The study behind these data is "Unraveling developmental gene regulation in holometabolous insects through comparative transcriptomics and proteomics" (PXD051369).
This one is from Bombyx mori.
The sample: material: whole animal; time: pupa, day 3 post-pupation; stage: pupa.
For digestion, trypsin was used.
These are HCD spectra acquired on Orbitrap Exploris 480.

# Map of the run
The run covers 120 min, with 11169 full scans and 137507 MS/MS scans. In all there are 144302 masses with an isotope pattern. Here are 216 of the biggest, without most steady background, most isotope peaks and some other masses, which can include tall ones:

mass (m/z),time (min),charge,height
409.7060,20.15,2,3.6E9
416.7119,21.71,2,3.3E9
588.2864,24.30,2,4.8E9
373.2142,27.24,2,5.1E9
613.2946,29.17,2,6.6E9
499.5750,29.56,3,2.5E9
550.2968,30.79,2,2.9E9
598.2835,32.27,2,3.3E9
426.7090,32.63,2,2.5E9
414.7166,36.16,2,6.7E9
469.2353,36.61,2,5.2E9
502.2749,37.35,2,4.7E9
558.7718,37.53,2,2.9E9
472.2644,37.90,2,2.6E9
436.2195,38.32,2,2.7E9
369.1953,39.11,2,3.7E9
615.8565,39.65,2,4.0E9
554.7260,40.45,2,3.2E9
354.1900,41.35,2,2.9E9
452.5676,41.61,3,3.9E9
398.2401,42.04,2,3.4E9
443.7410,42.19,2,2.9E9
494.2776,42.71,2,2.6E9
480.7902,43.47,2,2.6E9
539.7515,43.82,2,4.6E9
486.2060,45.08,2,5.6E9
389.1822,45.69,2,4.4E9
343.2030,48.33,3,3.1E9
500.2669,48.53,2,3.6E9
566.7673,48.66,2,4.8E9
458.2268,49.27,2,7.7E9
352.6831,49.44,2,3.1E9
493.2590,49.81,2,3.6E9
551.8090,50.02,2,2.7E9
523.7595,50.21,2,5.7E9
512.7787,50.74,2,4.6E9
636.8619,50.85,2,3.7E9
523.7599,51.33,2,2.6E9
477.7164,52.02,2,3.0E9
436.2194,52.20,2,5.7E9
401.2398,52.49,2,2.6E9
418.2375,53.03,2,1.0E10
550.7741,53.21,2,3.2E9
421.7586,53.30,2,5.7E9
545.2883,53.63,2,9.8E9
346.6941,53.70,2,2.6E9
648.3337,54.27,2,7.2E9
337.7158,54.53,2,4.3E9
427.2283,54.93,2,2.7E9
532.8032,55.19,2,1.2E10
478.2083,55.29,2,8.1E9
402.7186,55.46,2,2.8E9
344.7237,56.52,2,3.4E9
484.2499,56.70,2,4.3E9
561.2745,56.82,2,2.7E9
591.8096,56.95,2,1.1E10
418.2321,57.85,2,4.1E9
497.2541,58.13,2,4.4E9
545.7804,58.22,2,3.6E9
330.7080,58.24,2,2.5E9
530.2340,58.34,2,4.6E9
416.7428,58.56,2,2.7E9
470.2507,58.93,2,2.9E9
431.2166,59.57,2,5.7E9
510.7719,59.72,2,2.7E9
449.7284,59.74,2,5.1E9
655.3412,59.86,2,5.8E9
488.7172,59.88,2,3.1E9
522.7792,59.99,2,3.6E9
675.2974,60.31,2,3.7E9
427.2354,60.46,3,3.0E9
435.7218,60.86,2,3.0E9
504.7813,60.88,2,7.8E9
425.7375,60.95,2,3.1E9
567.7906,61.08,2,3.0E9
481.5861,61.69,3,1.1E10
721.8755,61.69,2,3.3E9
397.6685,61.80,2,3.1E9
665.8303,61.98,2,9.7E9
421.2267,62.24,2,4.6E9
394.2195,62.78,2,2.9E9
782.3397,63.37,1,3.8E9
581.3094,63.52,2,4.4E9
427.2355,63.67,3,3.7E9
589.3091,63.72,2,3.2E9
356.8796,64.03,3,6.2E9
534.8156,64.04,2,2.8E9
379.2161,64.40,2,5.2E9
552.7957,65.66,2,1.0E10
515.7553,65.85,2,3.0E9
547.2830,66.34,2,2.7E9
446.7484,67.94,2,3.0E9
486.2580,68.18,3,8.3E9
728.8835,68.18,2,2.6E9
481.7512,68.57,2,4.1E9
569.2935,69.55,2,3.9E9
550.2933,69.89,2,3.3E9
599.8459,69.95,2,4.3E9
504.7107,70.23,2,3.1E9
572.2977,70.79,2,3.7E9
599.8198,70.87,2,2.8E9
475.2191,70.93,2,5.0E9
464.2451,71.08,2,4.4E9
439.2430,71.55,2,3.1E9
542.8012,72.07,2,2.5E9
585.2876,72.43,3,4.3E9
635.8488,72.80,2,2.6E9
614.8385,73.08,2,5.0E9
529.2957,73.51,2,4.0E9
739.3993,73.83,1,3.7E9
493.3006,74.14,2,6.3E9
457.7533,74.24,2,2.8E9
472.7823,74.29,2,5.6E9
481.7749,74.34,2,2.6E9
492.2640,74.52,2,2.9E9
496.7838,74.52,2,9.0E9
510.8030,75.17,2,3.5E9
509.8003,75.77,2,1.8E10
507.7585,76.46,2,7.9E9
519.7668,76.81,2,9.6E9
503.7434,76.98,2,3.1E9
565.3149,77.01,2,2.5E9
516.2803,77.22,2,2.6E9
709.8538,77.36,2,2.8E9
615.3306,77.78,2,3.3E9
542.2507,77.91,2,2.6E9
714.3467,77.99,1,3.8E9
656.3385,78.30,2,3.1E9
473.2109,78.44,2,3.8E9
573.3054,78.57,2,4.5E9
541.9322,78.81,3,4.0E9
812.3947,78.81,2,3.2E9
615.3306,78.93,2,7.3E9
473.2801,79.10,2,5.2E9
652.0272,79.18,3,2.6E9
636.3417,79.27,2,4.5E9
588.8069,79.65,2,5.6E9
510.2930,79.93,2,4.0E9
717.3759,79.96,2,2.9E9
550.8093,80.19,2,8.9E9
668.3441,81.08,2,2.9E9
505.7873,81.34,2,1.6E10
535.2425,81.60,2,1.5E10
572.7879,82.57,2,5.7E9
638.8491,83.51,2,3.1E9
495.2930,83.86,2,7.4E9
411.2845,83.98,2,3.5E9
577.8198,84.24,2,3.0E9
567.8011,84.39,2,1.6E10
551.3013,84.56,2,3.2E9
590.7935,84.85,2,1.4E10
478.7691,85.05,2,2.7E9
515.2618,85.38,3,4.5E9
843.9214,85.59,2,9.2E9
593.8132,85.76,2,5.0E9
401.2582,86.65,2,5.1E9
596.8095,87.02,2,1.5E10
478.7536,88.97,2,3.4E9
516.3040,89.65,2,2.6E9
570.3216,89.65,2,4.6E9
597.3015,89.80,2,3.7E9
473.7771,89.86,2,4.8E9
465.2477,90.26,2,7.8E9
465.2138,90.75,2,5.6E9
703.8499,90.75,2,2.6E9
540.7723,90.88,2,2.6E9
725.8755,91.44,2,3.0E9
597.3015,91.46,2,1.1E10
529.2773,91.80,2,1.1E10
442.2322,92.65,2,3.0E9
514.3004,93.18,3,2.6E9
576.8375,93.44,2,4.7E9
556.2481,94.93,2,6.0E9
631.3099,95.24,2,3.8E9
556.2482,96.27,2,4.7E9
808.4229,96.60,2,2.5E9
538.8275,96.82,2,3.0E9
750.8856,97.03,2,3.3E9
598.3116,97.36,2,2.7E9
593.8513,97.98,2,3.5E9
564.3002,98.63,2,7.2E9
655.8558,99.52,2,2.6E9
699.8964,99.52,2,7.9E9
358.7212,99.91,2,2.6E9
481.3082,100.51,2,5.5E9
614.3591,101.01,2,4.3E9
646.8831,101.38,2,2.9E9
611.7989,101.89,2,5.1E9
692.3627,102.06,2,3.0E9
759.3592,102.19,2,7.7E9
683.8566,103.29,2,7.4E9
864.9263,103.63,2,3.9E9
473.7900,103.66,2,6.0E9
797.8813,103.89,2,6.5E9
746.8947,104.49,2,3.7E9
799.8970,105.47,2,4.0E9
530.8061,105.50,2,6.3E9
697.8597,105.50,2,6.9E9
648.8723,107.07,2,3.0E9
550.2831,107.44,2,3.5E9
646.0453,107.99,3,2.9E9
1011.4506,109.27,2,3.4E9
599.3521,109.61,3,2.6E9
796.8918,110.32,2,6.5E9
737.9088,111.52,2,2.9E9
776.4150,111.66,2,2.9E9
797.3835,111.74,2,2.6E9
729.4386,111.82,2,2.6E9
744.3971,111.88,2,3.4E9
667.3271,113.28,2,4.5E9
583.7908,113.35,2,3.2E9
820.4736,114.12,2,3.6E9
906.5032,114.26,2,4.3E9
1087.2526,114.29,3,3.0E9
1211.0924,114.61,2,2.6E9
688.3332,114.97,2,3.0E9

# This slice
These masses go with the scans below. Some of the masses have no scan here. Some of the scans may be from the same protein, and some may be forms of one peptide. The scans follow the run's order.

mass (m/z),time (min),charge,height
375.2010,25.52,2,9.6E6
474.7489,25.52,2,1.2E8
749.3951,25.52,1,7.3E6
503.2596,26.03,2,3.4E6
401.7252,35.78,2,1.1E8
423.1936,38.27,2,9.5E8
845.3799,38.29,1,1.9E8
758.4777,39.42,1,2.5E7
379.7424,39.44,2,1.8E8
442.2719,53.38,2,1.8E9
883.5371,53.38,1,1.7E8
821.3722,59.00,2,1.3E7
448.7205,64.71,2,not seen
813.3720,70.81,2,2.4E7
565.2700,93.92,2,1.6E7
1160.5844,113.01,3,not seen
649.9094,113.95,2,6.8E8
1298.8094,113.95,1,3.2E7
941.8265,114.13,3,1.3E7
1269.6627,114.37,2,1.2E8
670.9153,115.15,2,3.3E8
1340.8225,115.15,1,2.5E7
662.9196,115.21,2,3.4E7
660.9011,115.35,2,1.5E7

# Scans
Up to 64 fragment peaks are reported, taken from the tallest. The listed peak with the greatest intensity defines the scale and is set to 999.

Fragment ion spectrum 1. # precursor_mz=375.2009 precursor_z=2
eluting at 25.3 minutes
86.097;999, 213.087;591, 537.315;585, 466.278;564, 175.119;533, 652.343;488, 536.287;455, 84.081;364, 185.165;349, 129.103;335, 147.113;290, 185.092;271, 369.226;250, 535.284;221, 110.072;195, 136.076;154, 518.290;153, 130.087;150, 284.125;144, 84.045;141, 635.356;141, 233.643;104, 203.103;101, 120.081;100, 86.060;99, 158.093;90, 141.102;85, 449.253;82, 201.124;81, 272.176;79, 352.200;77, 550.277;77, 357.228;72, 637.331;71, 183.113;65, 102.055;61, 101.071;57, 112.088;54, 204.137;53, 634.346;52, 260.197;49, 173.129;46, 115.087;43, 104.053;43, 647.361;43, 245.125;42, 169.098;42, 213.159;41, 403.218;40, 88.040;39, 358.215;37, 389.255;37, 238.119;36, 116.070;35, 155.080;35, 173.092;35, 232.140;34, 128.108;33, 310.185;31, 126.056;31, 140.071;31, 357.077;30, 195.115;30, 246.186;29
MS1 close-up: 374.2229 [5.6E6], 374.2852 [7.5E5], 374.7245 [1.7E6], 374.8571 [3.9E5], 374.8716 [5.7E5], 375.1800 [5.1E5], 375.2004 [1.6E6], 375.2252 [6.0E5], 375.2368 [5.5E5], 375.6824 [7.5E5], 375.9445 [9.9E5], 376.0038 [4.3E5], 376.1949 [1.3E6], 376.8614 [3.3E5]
Assignment: PDAPPPR (confidence 99%)
Fragment annotation:
m/z 213.087: b2
m/z 537.315: y5
m/z 466.278: y4
m/z 175.119: y1
m/z 652.343: y6
m/z 185.092: a2
m/z 369.226: y3
m/z 284.125: b3
m/z 233.643: y4(2+)
m/z 158.093: y1-NH3
m/z 449.253: y4-NH3
m/z 352.200: y3-NH3
m/z 112.088: imm. R-NH3
m/z 88.040: imm. D

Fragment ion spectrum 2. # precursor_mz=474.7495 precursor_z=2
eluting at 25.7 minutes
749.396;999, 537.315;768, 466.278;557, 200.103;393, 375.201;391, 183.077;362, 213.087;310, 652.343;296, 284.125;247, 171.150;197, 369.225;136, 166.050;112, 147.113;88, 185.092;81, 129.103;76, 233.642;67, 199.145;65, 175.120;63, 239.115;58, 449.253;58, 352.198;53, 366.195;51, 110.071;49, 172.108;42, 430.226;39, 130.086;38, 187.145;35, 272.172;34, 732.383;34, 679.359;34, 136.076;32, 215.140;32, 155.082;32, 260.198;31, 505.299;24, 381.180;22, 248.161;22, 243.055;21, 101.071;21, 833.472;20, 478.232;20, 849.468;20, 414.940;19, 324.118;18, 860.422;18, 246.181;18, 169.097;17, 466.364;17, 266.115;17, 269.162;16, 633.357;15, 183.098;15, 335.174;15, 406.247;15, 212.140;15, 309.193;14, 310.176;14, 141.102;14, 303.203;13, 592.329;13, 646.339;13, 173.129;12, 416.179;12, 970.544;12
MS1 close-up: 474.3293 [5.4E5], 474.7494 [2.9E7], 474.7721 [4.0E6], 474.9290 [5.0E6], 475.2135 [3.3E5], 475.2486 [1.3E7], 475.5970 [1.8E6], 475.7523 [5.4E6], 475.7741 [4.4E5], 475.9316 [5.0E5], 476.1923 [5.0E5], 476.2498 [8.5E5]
Relative to scan 1, the neutral mass is about 199.10 Da heavier. The two peak together, so the shorter may have broken off the longer in the ion source. Recurring here: scan 1's y1, y3, y4, y4(2+), y5 and y6.
Assignment: AQPDAPPPR (confidence 99%)
Fragment annotation:
m/z 749.396: y7
m/z 537.315: y5
m/z 466.278: y4
m/z 200.103: b2
m/z 375.201: y7(2+)
m/z 183.077: b2-NH3
m/z 213.087: internal-PD
m/z 652.343: y6
m/z 284.125: internal-PDA
m/z 369.225: y3
m/z 185.092: internal-PD-CO
m/z 233.642: y4(2+)
m/z 175.120: y1
m/z 449.253: y4-NH3
m/z 352.198: y3-NH3
m/z 366.195: y7-H2O(2+)
m/z 172.108: a2
m/z 430.226: y8-H2O(2+)
m/z 272.172: y2
m/z 381.180: internal-PDAP
m/z 101.071: imm. Q
m/z 478.232: internal-PDAPP
m/z 860.422: y8-NH3
m/z 169.097: internal-AP
m/z 269.162: y5(2+)
m/z 141.102: internal-AP-CO
Likely also present: ITHTHSLQTTGVK/3 at m/z 474.93, with y1 147.113, b2 215.140, y2 246.181, y3 303.203, y5 505.299, y6 633.357, y8 833.472

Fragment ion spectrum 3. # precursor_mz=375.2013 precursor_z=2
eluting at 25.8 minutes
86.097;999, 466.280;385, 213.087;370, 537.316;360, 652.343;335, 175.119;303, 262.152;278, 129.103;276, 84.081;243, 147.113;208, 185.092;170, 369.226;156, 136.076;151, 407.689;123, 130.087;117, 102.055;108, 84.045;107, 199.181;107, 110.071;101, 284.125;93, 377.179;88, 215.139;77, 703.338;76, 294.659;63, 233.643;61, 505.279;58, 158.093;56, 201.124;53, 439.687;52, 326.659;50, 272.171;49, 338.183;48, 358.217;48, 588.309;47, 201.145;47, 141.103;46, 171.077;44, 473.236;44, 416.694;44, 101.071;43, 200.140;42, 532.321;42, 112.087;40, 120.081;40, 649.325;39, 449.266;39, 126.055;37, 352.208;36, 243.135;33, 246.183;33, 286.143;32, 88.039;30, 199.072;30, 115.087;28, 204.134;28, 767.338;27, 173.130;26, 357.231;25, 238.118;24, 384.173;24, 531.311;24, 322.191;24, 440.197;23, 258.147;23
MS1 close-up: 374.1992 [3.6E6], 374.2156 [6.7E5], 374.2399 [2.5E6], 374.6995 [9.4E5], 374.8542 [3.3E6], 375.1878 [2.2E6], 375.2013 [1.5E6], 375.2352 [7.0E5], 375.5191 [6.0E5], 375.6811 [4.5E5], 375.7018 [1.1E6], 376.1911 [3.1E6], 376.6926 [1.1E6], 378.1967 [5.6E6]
Same precursor as scan 1. Shared peaks include that scan's b2, b3, y1, y3, y4, y4(2+), y5 and y6.
Assignment: PDAPPPR (confidence 99%)
Fragment annotation:
m/z 466.280: y4
m/z 213.087: b2
m/z 537.316: y5
m/z 652.343: y6
m/z 175.119: y1
m/z 185.092: a2
m/z 369.226: y3
m/z 284.125: b3
m/z 233.643: y4(2+)
m/z 158.093: y1-NH3
m/z 272.171: y2
m/z 112.087: imm. R-NH3
m/z 88.039: imm. D

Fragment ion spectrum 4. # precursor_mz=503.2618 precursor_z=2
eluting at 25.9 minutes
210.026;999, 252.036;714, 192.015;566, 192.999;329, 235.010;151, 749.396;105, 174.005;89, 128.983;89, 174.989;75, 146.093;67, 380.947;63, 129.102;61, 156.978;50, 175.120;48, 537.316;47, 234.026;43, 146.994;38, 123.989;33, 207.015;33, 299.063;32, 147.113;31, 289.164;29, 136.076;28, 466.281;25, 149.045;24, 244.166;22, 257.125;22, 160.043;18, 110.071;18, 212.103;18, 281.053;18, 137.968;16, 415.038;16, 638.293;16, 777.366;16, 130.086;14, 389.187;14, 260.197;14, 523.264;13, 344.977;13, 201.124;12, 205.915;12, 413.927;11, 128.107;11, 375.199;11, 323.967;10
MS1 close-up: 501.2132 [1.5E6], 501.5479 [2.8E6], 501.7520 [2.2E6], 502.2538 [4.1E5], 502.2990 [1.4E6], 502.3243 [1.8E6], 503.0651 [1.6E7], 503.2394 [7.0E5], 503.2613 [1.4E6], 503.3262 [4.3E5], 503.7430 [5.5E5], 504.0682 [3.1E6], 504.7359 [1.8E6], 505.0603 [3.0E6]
Assignment: [Carbamidomethyl]-AQPDAPPPR (confidence 40%)
Fragment annotation:
m/z 749.396: y7
m/z 175.120: y1
m/z 537.316: y5
m/z 466.281: y4
m/z 257.125: b2
m/z 375.199: y7(2+)

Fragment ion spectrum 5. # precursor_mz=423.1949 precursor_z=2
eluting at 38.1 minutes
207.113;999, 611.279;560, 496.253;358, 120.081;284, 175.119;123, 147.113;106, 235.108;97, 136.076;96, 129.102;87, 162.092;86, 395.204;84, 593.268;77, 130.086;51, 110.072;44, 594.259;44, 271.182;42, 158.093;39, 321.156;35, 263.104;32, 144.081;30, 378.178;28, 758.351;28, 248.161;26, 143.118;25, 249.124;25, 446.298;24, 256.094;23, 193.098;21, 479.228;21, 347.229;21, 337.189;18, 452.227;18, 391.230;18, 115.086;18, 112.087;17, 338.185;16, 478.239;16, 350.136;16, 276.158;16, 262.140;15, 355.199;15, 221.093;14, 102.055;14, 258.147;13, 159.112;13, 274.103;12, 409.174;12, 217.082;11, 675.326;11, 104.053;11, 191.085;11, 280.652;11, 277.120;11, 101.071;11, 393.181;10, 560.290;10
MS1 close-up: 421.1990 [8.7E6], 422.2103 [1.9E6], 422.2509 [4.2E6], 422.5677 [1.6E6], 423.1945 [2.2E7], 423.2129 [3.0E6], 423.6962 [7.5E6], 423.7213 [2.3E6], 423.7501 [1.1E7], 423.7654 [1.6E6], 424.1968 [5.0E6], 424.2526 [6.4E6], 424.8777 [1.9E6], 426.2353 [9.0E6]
Assignment: SFDTGYR (confidence 99%)
Fragment annotation:
m/z 207.113: a2
m/z 611.279: y5
m/z 496.253: y4
m/z 120.081: imm. F
m/z 175.119: y1
m/z 235.108: b2
m/z 136.076: imm. Y
m/z 395.204: y3
m/z 593.268: y5-H2O
m/z 594.259: y5-NH3
m/z 158.093: y1-NH3
m/z 321.156: y2-NH3
m/z 263.104: internal-FD
m/z 378.178: y3-NH3
m/z 758.351: y6
m/z 256.094: internal-DTG-H2O
m/z 193.098: internal-GY-CO
m/z 479.228: y4-NH3
m/z 112.087: imm. R-NH3
m/z 338.185: y2
m/z 478.239: y4-H2O
m/z 350.136: b3
m/z 221.093: internal-GY
m/z 274.103: internal-DTG
m/z 217.082: internal-DT

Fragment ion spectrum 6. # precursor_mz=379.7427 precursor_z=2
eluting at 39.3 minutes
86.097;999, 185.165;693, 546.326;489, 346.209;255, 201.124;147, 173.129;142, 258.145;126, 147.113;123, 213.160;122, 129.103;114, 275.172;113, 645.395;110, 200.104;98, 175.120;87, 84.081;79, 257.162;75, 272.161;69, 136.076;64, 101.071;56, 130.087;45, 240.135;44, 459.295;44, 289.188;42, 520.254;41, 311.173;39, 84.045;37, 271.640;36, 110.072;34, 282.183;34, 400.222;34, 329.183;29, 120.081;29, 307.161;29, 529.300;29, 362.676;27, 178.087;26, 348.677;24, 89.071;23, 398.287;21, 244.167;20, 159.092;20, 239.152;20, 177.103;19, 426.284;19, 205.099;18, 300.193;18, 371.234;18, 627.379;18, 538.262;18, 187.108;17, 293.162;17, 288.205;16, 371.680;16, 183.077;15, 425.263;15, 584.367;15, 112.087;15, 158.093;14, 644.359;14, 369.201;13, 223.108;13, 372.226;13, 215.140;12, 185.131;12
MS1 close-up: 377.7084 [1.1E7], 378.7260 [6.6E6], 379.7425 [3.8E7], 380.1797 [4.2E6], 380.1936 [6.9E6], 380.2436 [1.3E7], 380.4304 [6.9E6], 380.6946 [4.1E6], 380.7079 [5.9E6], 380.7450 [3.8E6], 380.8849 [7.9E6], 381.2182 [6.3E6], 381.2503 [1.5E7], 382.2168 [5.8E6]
Assignment: LVSIAQK (confidence 99%)
Fragment annotation:
m/z 86.097: imm. L/I
m/z 185.165: a2
m/z 546.326: y5
m/z 346.209: y3
m/z 201.124: internal-SI
m/z 173.129: internal-SI-CO
m/z 258.145: y2-NH3
m/z 147.113: y1
m/z 213.160: b2
m/z 129.103: y1-H2O
m/z 275.172: y2
m/z 645.395: y6
m/z 200.104: internal-AQ
m/z 84.081: imm. K-NH3
m/z 257.162: y2-H2O
m/z 272.161: internal-SIA
m/z 101.071: imm. Q
m/z 130.087: y1-NH3
m/z 459.295: y4
m/z 84.045: imm. Q-NH3
m/z 282.183: b3-H2O
m/z 400.222: internal-SIAQ
m/z 329.183: y3-NH3
m/z 529.300: y5-NH3
m/z 300.193: b3
m/z 371.234: precursor-NH3(2+)
m/z 627.379: y6-H2O
m/z 187.108: internal-VS
m/z 185.131: internal-IA

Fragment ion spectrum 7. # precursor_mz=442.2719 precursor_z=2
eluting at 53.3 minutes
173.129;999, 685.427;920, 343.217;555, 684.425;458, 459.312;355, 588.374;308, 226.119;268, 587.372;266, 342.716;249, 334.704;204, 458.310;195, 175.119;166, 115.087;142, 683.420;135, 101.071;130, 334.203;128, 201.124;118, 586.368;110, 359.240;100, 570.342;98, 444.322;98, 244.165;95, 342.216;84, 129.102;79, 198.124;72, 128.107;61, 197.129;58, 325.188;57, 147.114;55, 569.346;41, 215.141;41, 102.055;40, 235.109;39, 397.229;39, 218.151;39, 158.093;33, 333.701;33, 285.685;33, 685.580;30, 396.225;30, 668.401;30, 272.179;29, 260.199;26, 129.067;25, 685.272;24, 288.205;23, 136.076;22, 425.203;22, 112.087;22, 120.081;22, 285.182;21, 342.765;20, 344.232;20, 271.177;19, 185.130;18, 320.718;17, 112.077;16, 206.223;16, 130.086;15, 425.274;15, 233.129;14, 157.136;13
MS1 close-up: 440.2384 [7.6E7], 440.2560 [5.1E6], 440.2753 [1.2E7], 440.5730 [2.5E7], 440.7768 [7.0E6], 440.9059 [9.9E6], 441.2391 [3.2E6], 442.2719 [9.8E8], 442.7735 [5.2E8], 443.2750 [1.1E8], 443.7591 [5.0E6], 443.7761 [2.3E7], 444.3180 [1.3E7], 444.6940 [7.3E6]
Assignment: TVPQVALR (confidence 99%)
Fragment annotation:
m/z 173.129: a2
m/z 458.310: y4
m/z 175.119: y1
m/z 683.420: y6
m/z 101.071: imm. Q
m/z 201.124: b2
m/z 586.368: y5
m/z 359.240: y3
m/z 342.216: y6(2+)
m/z 325.188: internal-VPQ
m/z 569.346: y5-NH3
m/z 158.093: y1-NH3
m/z 333.701: y6-NH3(2+)
m/z 396.225: internal-PQVA
m/z 288.205: y2
m/z 112.087: imm. R-NH3
m/z 271.177: y2-NH3

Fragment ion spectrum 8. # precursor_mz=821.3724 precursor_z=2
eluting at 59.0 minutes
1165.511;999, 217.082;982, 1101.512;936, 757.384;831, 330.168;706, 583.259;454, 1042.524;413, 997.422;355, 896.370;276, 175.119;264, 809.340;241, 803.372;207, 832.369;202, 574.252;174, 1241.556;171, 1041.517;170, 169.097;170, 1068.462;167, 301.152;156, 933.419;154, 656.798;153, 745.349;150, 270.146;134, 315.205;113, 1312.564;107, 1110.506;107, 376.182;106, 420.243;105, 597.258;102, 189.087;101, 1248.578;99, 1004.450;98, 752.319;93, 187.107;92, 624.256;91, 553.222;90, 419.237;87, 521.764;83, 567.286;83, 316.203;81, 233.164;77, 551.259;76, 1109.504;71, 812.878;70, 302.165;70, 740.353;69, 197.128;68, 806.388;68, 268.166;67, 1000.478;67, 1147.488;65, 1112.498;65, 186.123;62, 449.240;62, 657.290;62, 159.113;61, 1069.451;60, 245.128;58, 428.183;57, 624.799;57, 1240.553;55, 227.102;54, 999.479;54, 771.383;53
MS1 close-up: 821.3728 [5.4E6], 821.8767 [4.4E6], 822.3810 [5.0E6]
Assignment: SEIFPATSGGAAAM[Oxidation]C[Carbamidomethyl]R (confidence 99%)
Fragment annotation:
m/z 1165.511: y12
m/z 217.082: b2
m/z 1101.512: y12-CH4SO
m/z 330.168: b3
m/z 583.259: y12(2+)
m/z 997.422: y10
m/z 896.370: y9
m/z 175.119: y1
m/z 809.340: y8
m/z 574.252: y12-H2O(2+)
m/z 169.097: internal-PA
m/z 1068.462: y11
m/z 933.419: y10-CH4SO
m/z 656.798: y13(2+)
m/z 270.146: internal-PAT
m/z 1312.564: y13
m/z 189.087: a2
m/z 1248.578: y13-CH4SO
m/z 752.319: y7
m/z 624.256: y5
m/z 553.222: y4
m/z 551.259: y12-CH4SO(2+)
m/z 1000.478: b11-H2O
m/z 1147.488: y12-H2O
m/z 245.128: internal-FP
m/z 624.799: y13-CH4SO(2+)

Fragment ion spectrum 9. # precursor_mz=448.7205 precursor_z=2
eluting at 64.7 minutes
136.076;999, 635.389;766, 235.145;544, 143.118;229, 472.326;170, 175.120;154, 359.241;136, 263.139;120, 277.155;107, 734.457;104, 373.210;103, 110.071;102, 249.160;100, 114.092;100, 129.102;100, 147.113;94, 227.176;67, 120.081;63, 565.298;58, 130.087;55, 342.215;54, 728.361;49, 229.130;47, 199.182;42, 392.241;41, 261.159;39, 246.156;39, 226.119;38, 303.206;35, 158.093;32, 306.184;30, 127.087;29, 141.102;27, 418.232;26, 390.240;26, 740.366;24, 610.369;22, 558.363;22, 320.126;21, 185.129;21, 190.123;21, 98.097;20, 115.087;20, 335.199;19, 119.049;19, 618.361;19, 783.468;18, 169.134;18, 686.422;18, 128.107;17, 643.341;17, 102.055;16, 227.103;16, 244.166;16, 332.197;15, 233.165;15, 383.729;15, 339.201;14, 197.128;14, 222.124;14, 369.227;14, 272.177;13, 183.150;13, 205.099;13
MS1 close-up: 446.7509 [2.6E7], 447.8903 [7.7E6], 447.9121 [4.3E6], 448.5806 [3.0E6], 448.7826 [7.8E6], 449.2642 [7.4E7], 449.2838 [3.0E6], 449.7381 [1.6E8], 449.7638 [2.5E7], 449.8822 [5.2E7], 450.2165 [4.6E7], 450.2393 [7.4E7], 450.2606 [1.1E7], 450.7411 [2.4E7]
Assignment: unidentified

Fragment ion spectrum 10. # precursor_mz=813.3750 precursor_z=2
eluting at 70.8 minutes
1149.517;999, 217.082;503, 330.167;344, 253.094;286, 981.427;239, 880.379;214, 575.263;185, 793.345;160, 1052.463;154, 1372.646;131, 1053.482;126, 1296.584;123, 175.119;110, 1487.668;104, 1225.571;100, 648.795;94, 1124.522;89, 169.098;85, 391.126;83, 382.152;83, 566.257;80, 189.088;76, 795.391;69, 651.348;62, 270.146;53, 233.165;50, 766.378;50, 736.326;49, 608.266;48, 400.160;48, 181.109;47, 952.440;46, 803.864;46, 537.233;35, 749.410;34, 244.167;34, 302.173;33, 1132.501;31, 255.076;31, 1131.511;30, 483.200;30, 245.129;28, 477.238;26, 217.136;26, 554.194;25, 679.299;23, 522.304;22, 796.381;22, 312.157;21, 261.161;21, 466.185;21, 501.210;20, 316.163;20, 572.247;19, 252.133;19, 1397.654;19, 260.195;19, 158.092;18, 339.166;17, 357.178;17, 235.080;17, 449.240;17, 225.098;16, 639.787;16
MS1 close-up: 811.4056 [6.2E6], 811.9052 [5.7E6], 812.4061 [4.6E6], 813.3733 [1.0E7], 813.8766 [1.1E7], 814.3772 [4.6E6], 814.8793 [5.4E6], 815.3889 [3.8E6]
Compared with scan 8, the neutral mass is about 15.99 Da lighter. Recurring here: that scan's b2, b3 and y1. Shifted by that mass: scan 8's y4 to 537.233, y5 to 608.266, y7 to 736.326, y8 to 793.345, y9 to 880.379.
Assignment: SEIFPATSGGAAAMC[Carbamidomethyl]R (confidence 99%)
Fragment annotation:
m/z 1149.517: y12
m/z 217.082: b2
m/z 330.167: b3
m/z 981.427: y10
m/z 880.379: y9
m/z 575.263: y12(2+)
m/z 793.345: y8
m/z 1052.463: y11
m/z 1296.584: y13
m/z 175.119: y1
m/z 648.795: y13(2+)
m/z 169.098: internal-PA
m/z 566.257: y12-H2O(2+)
m/z 189.088: a2
m/z 270.146: internal-PAT
m/z 233.165: internal-IF-CO
m/z 736.326: y7
m/z 608.266: y5
m/z 537.233: y4
m/z 302.173: a3
m/z 1132.501: y12-NH3
m/z 1131.511: y12-H2O
m/z 245.129: internal-FP
m/z 477.238: b4
m/z 217.136: internal-FP-CO
m/z 679.299: y6
m/z 312.157: b3-H2O
m/z 261.161: internal-IF
m/z 252.133: internal-PAT-H2O
m/z 158.092: y1-NH3
m/z 357.178: internal-PATS
m/z 449.240: a4
m/z 639.787: y13-H2O(2+)
Likely also present: HDFTATADDELSFR/2 at m/z 812.87, with b2 253.094, b3 400.160, b4 501.210, y4 522.304, b5 572.247, y5 651.348, y6 766.378, y8 952.440, y9 1053.482, y10 1124.522, y11 1225.571, y12 1372.646, y13 1487.668

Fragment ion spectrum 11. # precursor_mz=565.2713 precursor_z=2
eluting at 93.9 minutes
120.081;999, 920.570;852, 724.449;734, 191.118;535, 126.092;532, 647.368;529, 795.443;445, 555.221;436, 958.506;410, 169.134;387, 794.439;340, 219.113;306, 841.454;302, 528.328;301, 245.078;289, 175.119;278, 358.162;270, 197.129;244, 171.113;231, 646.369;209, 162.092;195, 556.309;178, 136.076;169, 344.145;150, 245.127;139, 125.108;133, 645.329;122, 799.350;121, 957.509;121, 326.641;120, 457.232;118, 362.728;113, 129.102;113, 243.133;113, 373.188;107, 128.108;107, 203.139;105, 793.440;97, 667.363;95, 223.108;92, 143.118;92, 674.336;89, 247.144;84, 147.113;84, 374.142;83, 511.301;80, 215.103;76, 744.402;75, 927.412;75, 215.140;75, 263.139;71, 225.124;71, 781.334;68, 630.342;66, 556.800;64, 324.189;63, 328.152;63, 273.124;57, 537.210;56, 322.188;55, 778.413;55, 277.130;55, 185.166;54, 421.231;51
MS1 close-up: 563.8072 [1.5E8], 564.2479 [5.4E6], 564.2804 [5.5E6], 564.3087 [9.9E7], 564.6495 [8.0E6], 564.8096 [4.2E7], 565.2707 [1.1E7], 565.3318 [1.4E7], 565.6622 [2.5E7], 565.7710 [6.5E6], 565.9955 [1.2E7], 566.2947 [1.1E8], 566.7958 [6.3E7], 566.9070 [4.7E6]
Assignment: [Acetyl]-HPDYPFQLA (confidence 40%)
Fragment annotation:
m/z 120.081: imm. F
m/z 555.221: b4
m/z 136.076: imm. Y
m/z 799.350: b6
m/z 326.641: b5(2+)
m/z 203.139: y2
m/z 374.142: b3-H2O
m/z 927.412: b7
m/z 781.334: b6-H2O
m/z 537.210: b4-H2O
m/z 277.130: b2

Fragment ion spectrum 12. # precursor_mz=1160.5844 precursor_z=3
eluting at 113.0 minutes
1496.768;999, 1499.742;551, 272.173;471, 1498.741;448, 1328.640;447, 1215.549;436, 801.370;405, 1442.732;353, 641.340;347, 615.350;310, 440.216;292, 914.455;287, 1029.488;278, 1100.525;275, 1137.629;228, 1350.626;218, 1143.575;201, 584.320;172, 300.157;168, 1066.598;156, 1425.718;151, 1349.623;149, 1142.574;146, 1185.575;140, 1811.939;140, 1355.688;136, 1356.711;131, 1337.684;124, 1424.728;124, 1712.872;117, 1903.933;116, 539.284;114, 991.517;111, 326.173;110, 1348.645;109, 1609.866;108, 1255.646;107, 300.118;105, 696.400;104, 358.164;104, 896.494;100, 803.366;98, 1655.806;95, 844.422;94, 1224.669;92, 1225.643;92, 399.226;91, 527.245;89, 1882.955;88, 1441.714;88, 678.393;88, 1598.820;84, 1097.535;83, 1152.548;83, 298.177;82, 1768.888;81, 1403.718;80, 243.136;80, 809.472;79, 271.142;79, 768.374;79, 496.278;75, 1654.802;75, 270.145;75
Assignment: STVTSLIGHGLASMSPDINVGILDADIC[Carbamidomethyl]GPSQPR selected as M+1 (confidence 95%)
Fragment annotation:
m/z 1496.768: b30(2+)
m/z 1499.742: y14 isotope
m/z 272.173: y2
m/z 1498.741: y14
m/z 1328.640: y12
m/z 1215.549: y11
m/z 801.370: y7
m/z 1442.732: b15
m/z 641.340: y6
m/z 440.216: internal-PDIN
m/z 914.455: y8
m/z 1029.488: y9
m/z 1100.525: y10
m/z 1137.629: b12
m/z 584.320: y5
m/z 300.157: internal-LDA
m/z 1066.598: b11
m/z 1355.688: b14
m/z 1337.684: b14-H2O
m/z 1424.728: b15-H2O
m/z 539.284: internal-PDINV
m/z 326.173: internal-PDI
m/z 300.118: internal-SPD
m/z 896.494: b9
m/z 1655.806: b17 isotope
m/z 1224.669: b13
m/z 1225.643: b25(2+)
m/z 399.226: internal-GILD
m/z 1441.714: y13
m/z 271.142: internal-NVG
m/z 1654.802: b17
m/z 270.145: b3-H2O

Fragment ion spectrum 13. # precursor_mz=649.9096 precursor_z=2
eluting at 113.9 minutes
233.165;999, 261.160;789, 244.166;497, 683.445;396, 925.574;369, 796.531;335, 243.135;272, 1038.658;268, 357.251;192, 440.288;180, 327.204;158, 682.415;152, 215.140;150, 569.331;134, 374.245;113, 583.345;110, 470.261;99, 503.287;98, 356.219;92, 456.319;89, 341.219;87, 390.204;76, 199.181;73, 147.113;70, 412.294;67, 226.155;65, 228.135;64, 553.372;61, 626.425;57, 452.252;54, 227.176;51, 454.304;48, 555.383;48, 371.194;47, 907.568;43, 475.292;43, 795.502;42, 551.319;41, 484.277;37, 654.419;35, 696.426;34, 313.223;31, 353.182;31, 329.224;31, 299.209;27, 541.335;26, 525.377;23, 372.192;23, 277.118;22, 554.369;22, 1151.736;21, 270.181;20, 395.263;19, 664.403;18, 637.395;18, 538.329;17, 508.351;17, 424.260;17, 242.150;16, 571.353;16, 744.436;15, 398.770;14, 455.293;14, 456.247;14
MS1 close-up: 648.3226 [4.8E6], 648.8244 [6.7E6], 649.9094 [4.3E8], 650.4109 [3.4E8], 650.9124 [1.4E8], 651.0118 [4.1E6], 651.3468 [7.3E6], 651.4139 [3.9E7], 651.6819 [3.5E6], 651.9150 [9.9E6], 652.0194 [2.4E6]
Assignment: FLIELGAVVLPK (confidence 99%)
Fragment annotation:
m/z 233.165: a2
m/z 261.160: b2
m/z 244.166: y2
m/z 683.445: y7
m/z 925.574: y9
m/z 796.531: y8
m/z 243.135: internal-IE
m/z 1038.658: y10
m/z 357.251: y3
m/z 327.204: internal-GAVV
m/z 215.140: internal-IE-CO
m/z 374.245: b3
m/z 503.287: b4
m/z 356.219: internal-LIE
m/z 456.319: y4
m/z 341.219: internal-LGAV
m/z 199.181: internal-LI-CO
m/z 147.113: y1
m/z 226.155: y2-H2O
m/z 228.135: internal-GAV
m/z 626.425: y6
m/z 227.176: internal-LI
m/z 555.383: y5
m/z 371.194: internal-ELGA
m/z 907.568: y9-H2O
m/z 475.292: a4
m/z 1151.736: y11
m/z 270.181: internal-AVV
m/z 242.150: internal-LGA
m/z 744.436: b7
m/z 398.770: y8(2+)

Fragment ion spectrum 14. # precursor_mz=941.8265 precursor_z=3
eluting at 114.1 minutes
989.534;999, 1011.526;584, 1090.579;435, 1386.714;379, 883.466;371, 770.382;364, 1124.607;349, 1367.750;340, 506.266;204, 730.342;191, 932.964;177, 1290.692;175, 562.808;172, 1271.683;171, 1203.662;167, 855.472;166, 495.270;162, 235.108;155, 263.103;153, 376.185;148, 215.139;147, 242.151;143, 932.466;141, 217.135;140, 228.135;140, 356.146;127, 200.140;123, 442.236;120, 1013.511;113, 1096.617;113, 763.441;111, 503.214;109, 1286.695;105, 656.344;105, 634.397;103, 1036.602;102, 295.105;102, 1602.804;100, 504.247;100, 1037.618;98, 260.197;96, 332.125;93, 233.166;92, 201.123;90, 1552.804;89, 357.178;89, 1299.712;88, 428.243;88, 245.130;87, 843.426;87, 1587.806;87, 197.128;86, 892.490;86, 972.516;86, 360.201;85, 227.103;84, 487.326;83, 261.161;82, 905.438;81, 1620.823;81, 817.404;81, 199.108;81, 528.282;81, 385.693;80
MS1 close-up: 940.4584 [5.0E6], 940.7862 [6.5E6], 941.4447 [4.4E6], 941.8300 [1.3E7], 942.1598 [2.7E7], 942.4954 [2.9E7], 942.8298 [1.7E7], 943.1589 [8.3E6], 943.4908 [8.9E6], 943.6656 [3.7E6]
Assignment: ERIEQNIQLFDFSLTPEEFNLLK (confidence 99%)
Fragment annotation:
m/z 989.534: y8
m/z 1011.526: b8
m/z 1090.579: y9
m/z 1386.714: b11
m/z 883.466: b7
m/z 770.382: b6
m/z 1124.607: b9
m/z 506.266: b8(2+)
m/z 730.342: internal-PEEFNL
m/z 1290.692: y11
m/z 562.808: b9(2+)
m/z 1271.683: b10
m/z 1203.662: y10
m/z 855.472: a7
m/z 495.270: y8(2+)
m/z 235.108: internal-FS
m/z 263.103: internal-FD
m/z 376.185: internal-LFD
m/z 215.139: internal-LT
m/z 242.151: internal-IQ
m/z 228.135: internal-NI
m/z 356.146: internal-PEE
m/z 200.140: internal-NI-CO
m/z 442.236: b7(2+)
m/z 1096.617: a9
m/z 763.441: y6
m/z 503.214: internal-PEEF
m/z 656.344: b5
m/z 634.397: y5
m/z 1602.804: b13-H2O
m/z 504.247: internal-QLFD
m/z 260.197: y2
m/z 233.166: internal-LF-CO
m/z 201.123: internal-SL
m/z 1552.804: y13
m/z 197.128: internal-LT-H2O
m/z 892.490: y7
m/z 972.516: y8-NH3
m/z 227.103: internal-PE
m/z 487.326: y4
m/z 261.161: internal-LF
m/z 1620.823: b13
m/z 199.108: internal-TP
m/z 528.282: b4
m/z 385.693: b6(2+)

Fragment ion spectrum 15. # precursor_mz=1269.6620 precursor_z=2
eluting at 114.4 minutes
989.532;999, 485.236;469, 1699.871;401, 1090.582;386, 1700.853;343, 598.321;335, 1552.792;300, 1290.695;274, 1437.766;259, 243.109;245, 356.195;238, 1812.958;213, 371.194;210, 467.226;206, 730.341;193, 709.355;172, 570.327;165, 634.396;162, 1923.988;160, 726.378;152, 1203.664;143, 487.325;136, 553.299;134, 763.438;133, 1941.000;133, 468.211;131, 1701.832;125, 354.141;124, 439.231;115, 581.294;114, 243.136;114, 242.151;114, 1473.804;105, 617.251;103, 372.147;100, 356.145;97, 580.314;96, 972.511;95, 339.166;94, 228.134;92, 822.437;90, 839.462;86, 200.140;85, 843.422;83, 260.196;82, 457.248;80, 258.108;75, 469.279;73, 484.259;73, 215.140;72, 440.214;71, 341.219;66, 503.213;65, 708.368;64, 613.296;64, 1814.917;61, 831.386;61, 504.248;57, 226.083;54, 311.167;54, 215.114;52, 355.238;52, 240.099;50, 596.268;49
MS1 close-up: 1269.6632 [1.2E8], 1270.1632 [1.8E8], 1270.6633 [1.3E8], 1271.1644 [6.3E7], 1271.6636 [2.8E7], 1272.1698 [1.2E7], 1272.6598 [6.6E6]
Compared with scan 14, this peptide measures about 285.15 Da lighter. Recurring here: scan 14's y4, y5, y6, y8, y9, y10, y11 and y13. Shifted by that mass: scan 14's b4 to 243.136 (b2 here), b5 to 371.194 (b3 here), b6 to 485.236 (b4 here), b7 to 598.321 (b5 here), b8 to 726.378 (b6 here).
Assignment: IEQNIQLFDFSLTPEEFNLLK (confidence 99%)
Fragment annotation:
m/z 989.532: y8
m/z 485.236: b4
m/z 1699.871: y14
m/z 1090.582: y9
m/z 598.321: b5
m/z 1552.792: y13
m/z 1290.695: y11
m/z 1437.766: y12
m/z 243.109: internal-QN
m/z 356.195: internal-QNI
m/z 1812.958: y15
m/z 371.194: b3
m/z 467.226: b4-H2O
m/z 730.341: internal-PEEFNL
m/z 709.355: b6-NH3
m/z 570.327: a5
m/z 634.396: y5
m/z 1923.988: y16-NH3
m/z 726.378: b6
m/z 1203.664: y10
m/z 487.325: y4
m/z 763.438: y6
m/z 1941.000: y16
m/z 468.211: b4-NH3
m/z 581.294: b5-NH3
m/z 243.136: b2
m/z 242.151: internal-IQ
m/z 356.145: internal-PEE
m/z 580.314: b5-H2O
m/z 972.511: y8-NH3
m/z 228.134: internal-NI
m/z 822.437: b7-NH3
m/z 839.462: b7
m/z 200.140: internal-NI-CO
m/z 260.196: y2
m/z 258.108: internal-EQ
m/z 469.279: internal-NIQL
m/z 215.140: a2
m/z 341.219: internal-NLL
m/z 503.213: internal-PEEF
m/z 708.368: b6-H2O
m/z 504.248: internal-QLFD
m/z 215.114: internal-QN-CO
m/z 355.238: internal-IQL
m/z 240.099: internal-EQ-H2O

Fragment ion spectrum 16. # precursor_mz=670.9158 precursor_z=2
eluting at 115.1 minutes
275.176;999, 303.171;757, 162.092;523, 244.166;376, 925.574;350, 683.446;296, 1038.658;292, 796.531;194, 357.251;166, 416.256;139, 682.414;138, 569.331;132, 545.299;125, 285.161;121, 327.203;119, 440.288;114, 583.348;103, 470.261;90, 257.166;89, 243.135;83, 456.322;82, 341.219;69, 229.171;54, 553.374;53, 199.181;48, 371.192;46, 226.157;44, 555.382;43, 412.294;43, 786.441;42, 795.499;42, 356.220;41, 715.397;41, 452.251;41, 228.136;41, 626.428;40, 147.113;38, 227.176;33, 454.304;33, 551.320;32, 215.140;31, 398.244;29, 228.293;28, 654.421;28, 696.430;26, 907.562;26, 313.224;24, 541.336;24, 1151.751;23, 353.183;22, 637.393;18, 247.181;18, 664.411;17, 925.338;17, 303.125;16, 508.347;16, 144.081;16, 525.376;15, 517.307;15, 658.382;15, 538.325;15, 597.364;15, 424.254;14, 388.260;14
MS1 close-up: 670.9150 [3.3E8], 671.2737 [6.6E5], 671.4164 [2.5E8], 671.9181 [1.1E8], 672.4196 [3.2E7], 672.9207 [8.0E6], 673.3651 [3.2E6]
Against scan 13, this peptide measures about 42.01 Da heavier. Recurring here: scan 13's y3, y4, y6, y7, y8, y9, y10 and y11. Moved by the same mass: that scan's b2 to 303.171, b3 to 416.256, b4 to 545.299, b7 to 786.441.
Assignment: [Acetyl]-FLIELGAVVLPK (confidence 85%)
Fragment annotation:
m/z 275.176: a2
m/z 303.171: b2
m/z 162.092: a1
m/z 244.166: y2
m/z 925.574: y9
m/z 683.446: y7
m/z 1038.658: y10
m/z 796.531: y8
m/z 357.251: y3
m/z 416.256: b3
m/z 545.299: b4
m/z 285.161: b2-H2O
m/z 327.203: internal-GAVV
m/z 243.135: internal-IE
m/z 456.322: y4
m/z 341.219: internal-LGAV
m/z 199.181: internal-LI-CO
m/z 371.192: internal-ELGA
m/z 226.157: y2-H2O
m/z 786.441: b7
m/z 356.220: internal-LIE
m/z 715.397: b6
m/z 228.136: internal-GAV
m/z 626.428: y6
m/z 147.113: y1
m/z 227.176: internal-LI
m/z 215.140: internal-IE-CO
m/z 398.244: b3-H2O
m/z 907.562: y9-H2O
m/z 1151.751: y11
m/z 517.307: a4
m/z 658.382: b5
m/z 388.260: a3

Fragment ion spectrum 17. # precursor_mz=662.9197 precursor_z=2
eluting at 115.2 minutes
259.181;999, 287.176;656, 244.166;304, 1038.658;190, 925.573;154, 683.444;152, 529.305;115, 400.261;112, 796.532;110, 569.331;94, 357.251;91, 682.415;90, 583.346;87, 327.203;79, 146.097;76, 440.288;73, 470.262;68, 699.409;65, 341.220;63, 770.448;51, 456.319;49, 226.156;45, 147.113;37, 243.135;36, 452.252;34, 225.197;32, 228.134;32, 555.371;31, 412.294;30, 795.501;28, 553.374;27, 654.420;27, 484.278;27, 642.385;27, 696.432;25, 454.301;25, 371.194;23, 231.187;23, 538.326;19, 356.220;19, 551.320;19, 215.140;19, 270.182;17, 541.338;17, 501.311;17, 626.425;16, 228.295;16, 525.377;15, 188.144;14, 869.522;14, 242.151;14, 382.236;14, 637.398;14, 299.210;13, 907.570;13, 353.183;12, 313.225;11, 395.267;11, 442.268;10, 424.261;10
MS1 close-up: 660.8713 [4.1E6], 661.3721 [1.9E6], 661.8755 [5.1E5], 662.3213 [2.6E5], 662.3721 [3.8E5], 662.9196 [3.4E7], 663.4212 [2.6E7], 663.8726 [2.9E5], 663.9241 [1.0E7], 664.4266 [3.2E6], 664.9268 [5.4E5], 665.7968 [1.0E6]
Relative to scan 13, this peptide measures about 26.02 Da heavier. The peaks in common include scan 13's y2, y3, y4, y6, y7, y8, y9 and y10. Shifted by that mass: that scan's b2 to 287.176, b3 to 400.261, b4 to 529.305, b7 to 770.448.
Assignment: [Delta:H(2)C(2)]-FLIELGAVVLPK (confidence 85%)
Fragment annotation:
m/z 259.181: a2
m/z 287.176: b2
m/z 244.166: y2
m/z 1038.658: y10
m/z 925.573: y9
m/z 683.444: y7
m/z 529.305: b4
m/z 400.261: b3
m/z 796.532: y8
m/z 357.251: y3
m/z 327.203: internal-GAVV
m/z 146.097: a1
m/z 699.409: b6
m/z 341.220: internal-LGAV
m/z 770.448: b7
m/z 456.319: y4
m/z 226.156: y2-H2O
m/z 147.113: y1
m/z 243.135: internal-IE
m/z 228.134: internal-GAV
m/z 642.385: b5
m/z 371.194: internal-ELGA
m/z 356.220: internal-LIE
m/z 215.140: internal-IE-CO
m/z 270.182: internal-AVV
m/z 501.311: a4
m/z 626.425: y6
m/z 869.522: b8
m/z 242.151: internal-LGA
m/z 907.570: y9-H2O

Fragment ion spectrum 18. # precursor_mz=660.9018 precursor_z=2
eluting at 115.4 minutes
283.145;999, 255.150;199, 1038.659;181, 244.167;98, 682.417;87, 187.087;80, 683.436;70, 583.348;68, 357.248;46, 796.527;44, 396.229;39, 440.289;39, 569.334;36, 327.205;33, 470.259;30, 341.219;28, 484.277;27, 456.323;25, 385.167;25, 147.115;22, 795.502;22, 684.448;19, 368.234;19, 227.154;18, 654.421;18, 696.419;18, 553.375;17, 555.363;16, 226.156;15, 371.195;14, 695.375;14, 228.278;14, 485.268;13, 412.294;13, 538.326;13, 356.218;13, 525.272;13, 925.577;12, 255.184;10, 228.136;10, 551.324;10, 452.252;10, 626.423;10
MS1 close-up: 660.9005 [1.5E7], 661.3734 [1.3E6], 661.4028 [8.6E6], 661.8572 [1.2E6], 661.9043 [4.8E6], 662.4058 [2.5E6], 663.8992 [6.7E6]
Assignment: no peptide assigned

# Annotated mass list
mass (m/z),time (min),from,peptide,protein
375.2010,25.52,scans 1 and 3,PDAPPPR,ald1
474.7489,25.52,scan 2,AQPDAPPPR,ald1
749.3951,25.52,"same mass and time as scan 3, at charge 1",PDAPPPR,ald1
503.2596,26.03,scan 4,[Carbamidomethyl]-AQPDAPPPR (only a guess),"ald1, if the peptide is right"
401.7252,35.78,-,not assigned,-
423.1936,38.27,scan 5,SFDTGYR,ald1
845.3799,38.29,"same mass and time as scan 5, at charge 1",SFDTGYR,ald1
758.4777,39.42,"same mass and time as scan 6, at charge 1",LVSIAQK,ald1
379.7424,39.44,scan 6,LVSIAQK,ald1
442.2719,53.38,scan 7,TVPQVALR,ald1
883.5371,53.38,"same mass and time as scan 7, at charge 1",TVPQVALR,ald1
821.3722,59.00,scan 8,SEIFPATSGGAAAM[Oxidation]C[Carbamidomethyl]R,Cytosolic Fe-S cluster assembly factor NUBP1 homolog (A0A8R2QUW3)
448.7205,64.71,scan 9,not assigned,-
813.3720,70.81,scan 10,SEIFPATSGGAAAMC[Carbamidomethyl]R,Cytosolic Fe-S cluster assembly factor NUBP1 homolog (A0A8R2QUW3)
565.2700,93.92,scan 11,[Acetyl]-HPDYPFQLA (only a guess),"ald1, if the peptide is right"
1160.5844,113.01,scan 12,STVTSLIGHGLASMSPDINVGILDADIC[Carbamidomethyl]GPSQPR selected as M+1,Cytosolic Fe-S cluster assembly factor NUBP1 homolog (A0A8R2QUW3)
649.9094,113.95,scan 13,FLIELGAVVLPK,ald1
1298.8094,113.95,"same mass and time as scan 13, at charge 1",FLIELGAVVLPK,ald1
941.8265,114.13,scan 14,ERIEQNIQLFDFSLTPEEFNLLK,ald1
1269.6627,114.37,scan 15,IEQNIQLFDFSLTPEEFNLLK,ald1
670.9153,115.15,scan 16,[Acetyl]-FLIELGAVVLPK,ald1
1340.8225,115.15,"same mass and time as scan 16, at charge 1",[Acetyl]-FLIELGAVVLPK,ald1
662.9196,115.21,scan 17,[Delta:H(2)C(2)]-FLIELGAVVLPK,ald1
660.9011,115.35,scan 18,not assigned,-

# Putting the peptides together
- Scans 1, 2, 3, 5, 6, 7, 13, 14, 15, 16 and 17: 8 peptides of Aldo-keto reductase (ald1, H9IVS0). These scans cover residues 245-253, 259-265, 269-288 and 293-322 of its 340 residues. Scans 4 and 11 may belong here too.
- Scans 8, 10 and 12: 2 peptides of Cytosolic Fe-S cluster assembly factor NUBP1 homolog (A0A8R2QUW3). These scans cover residues 73-106 and 247-262 of its 324 residues.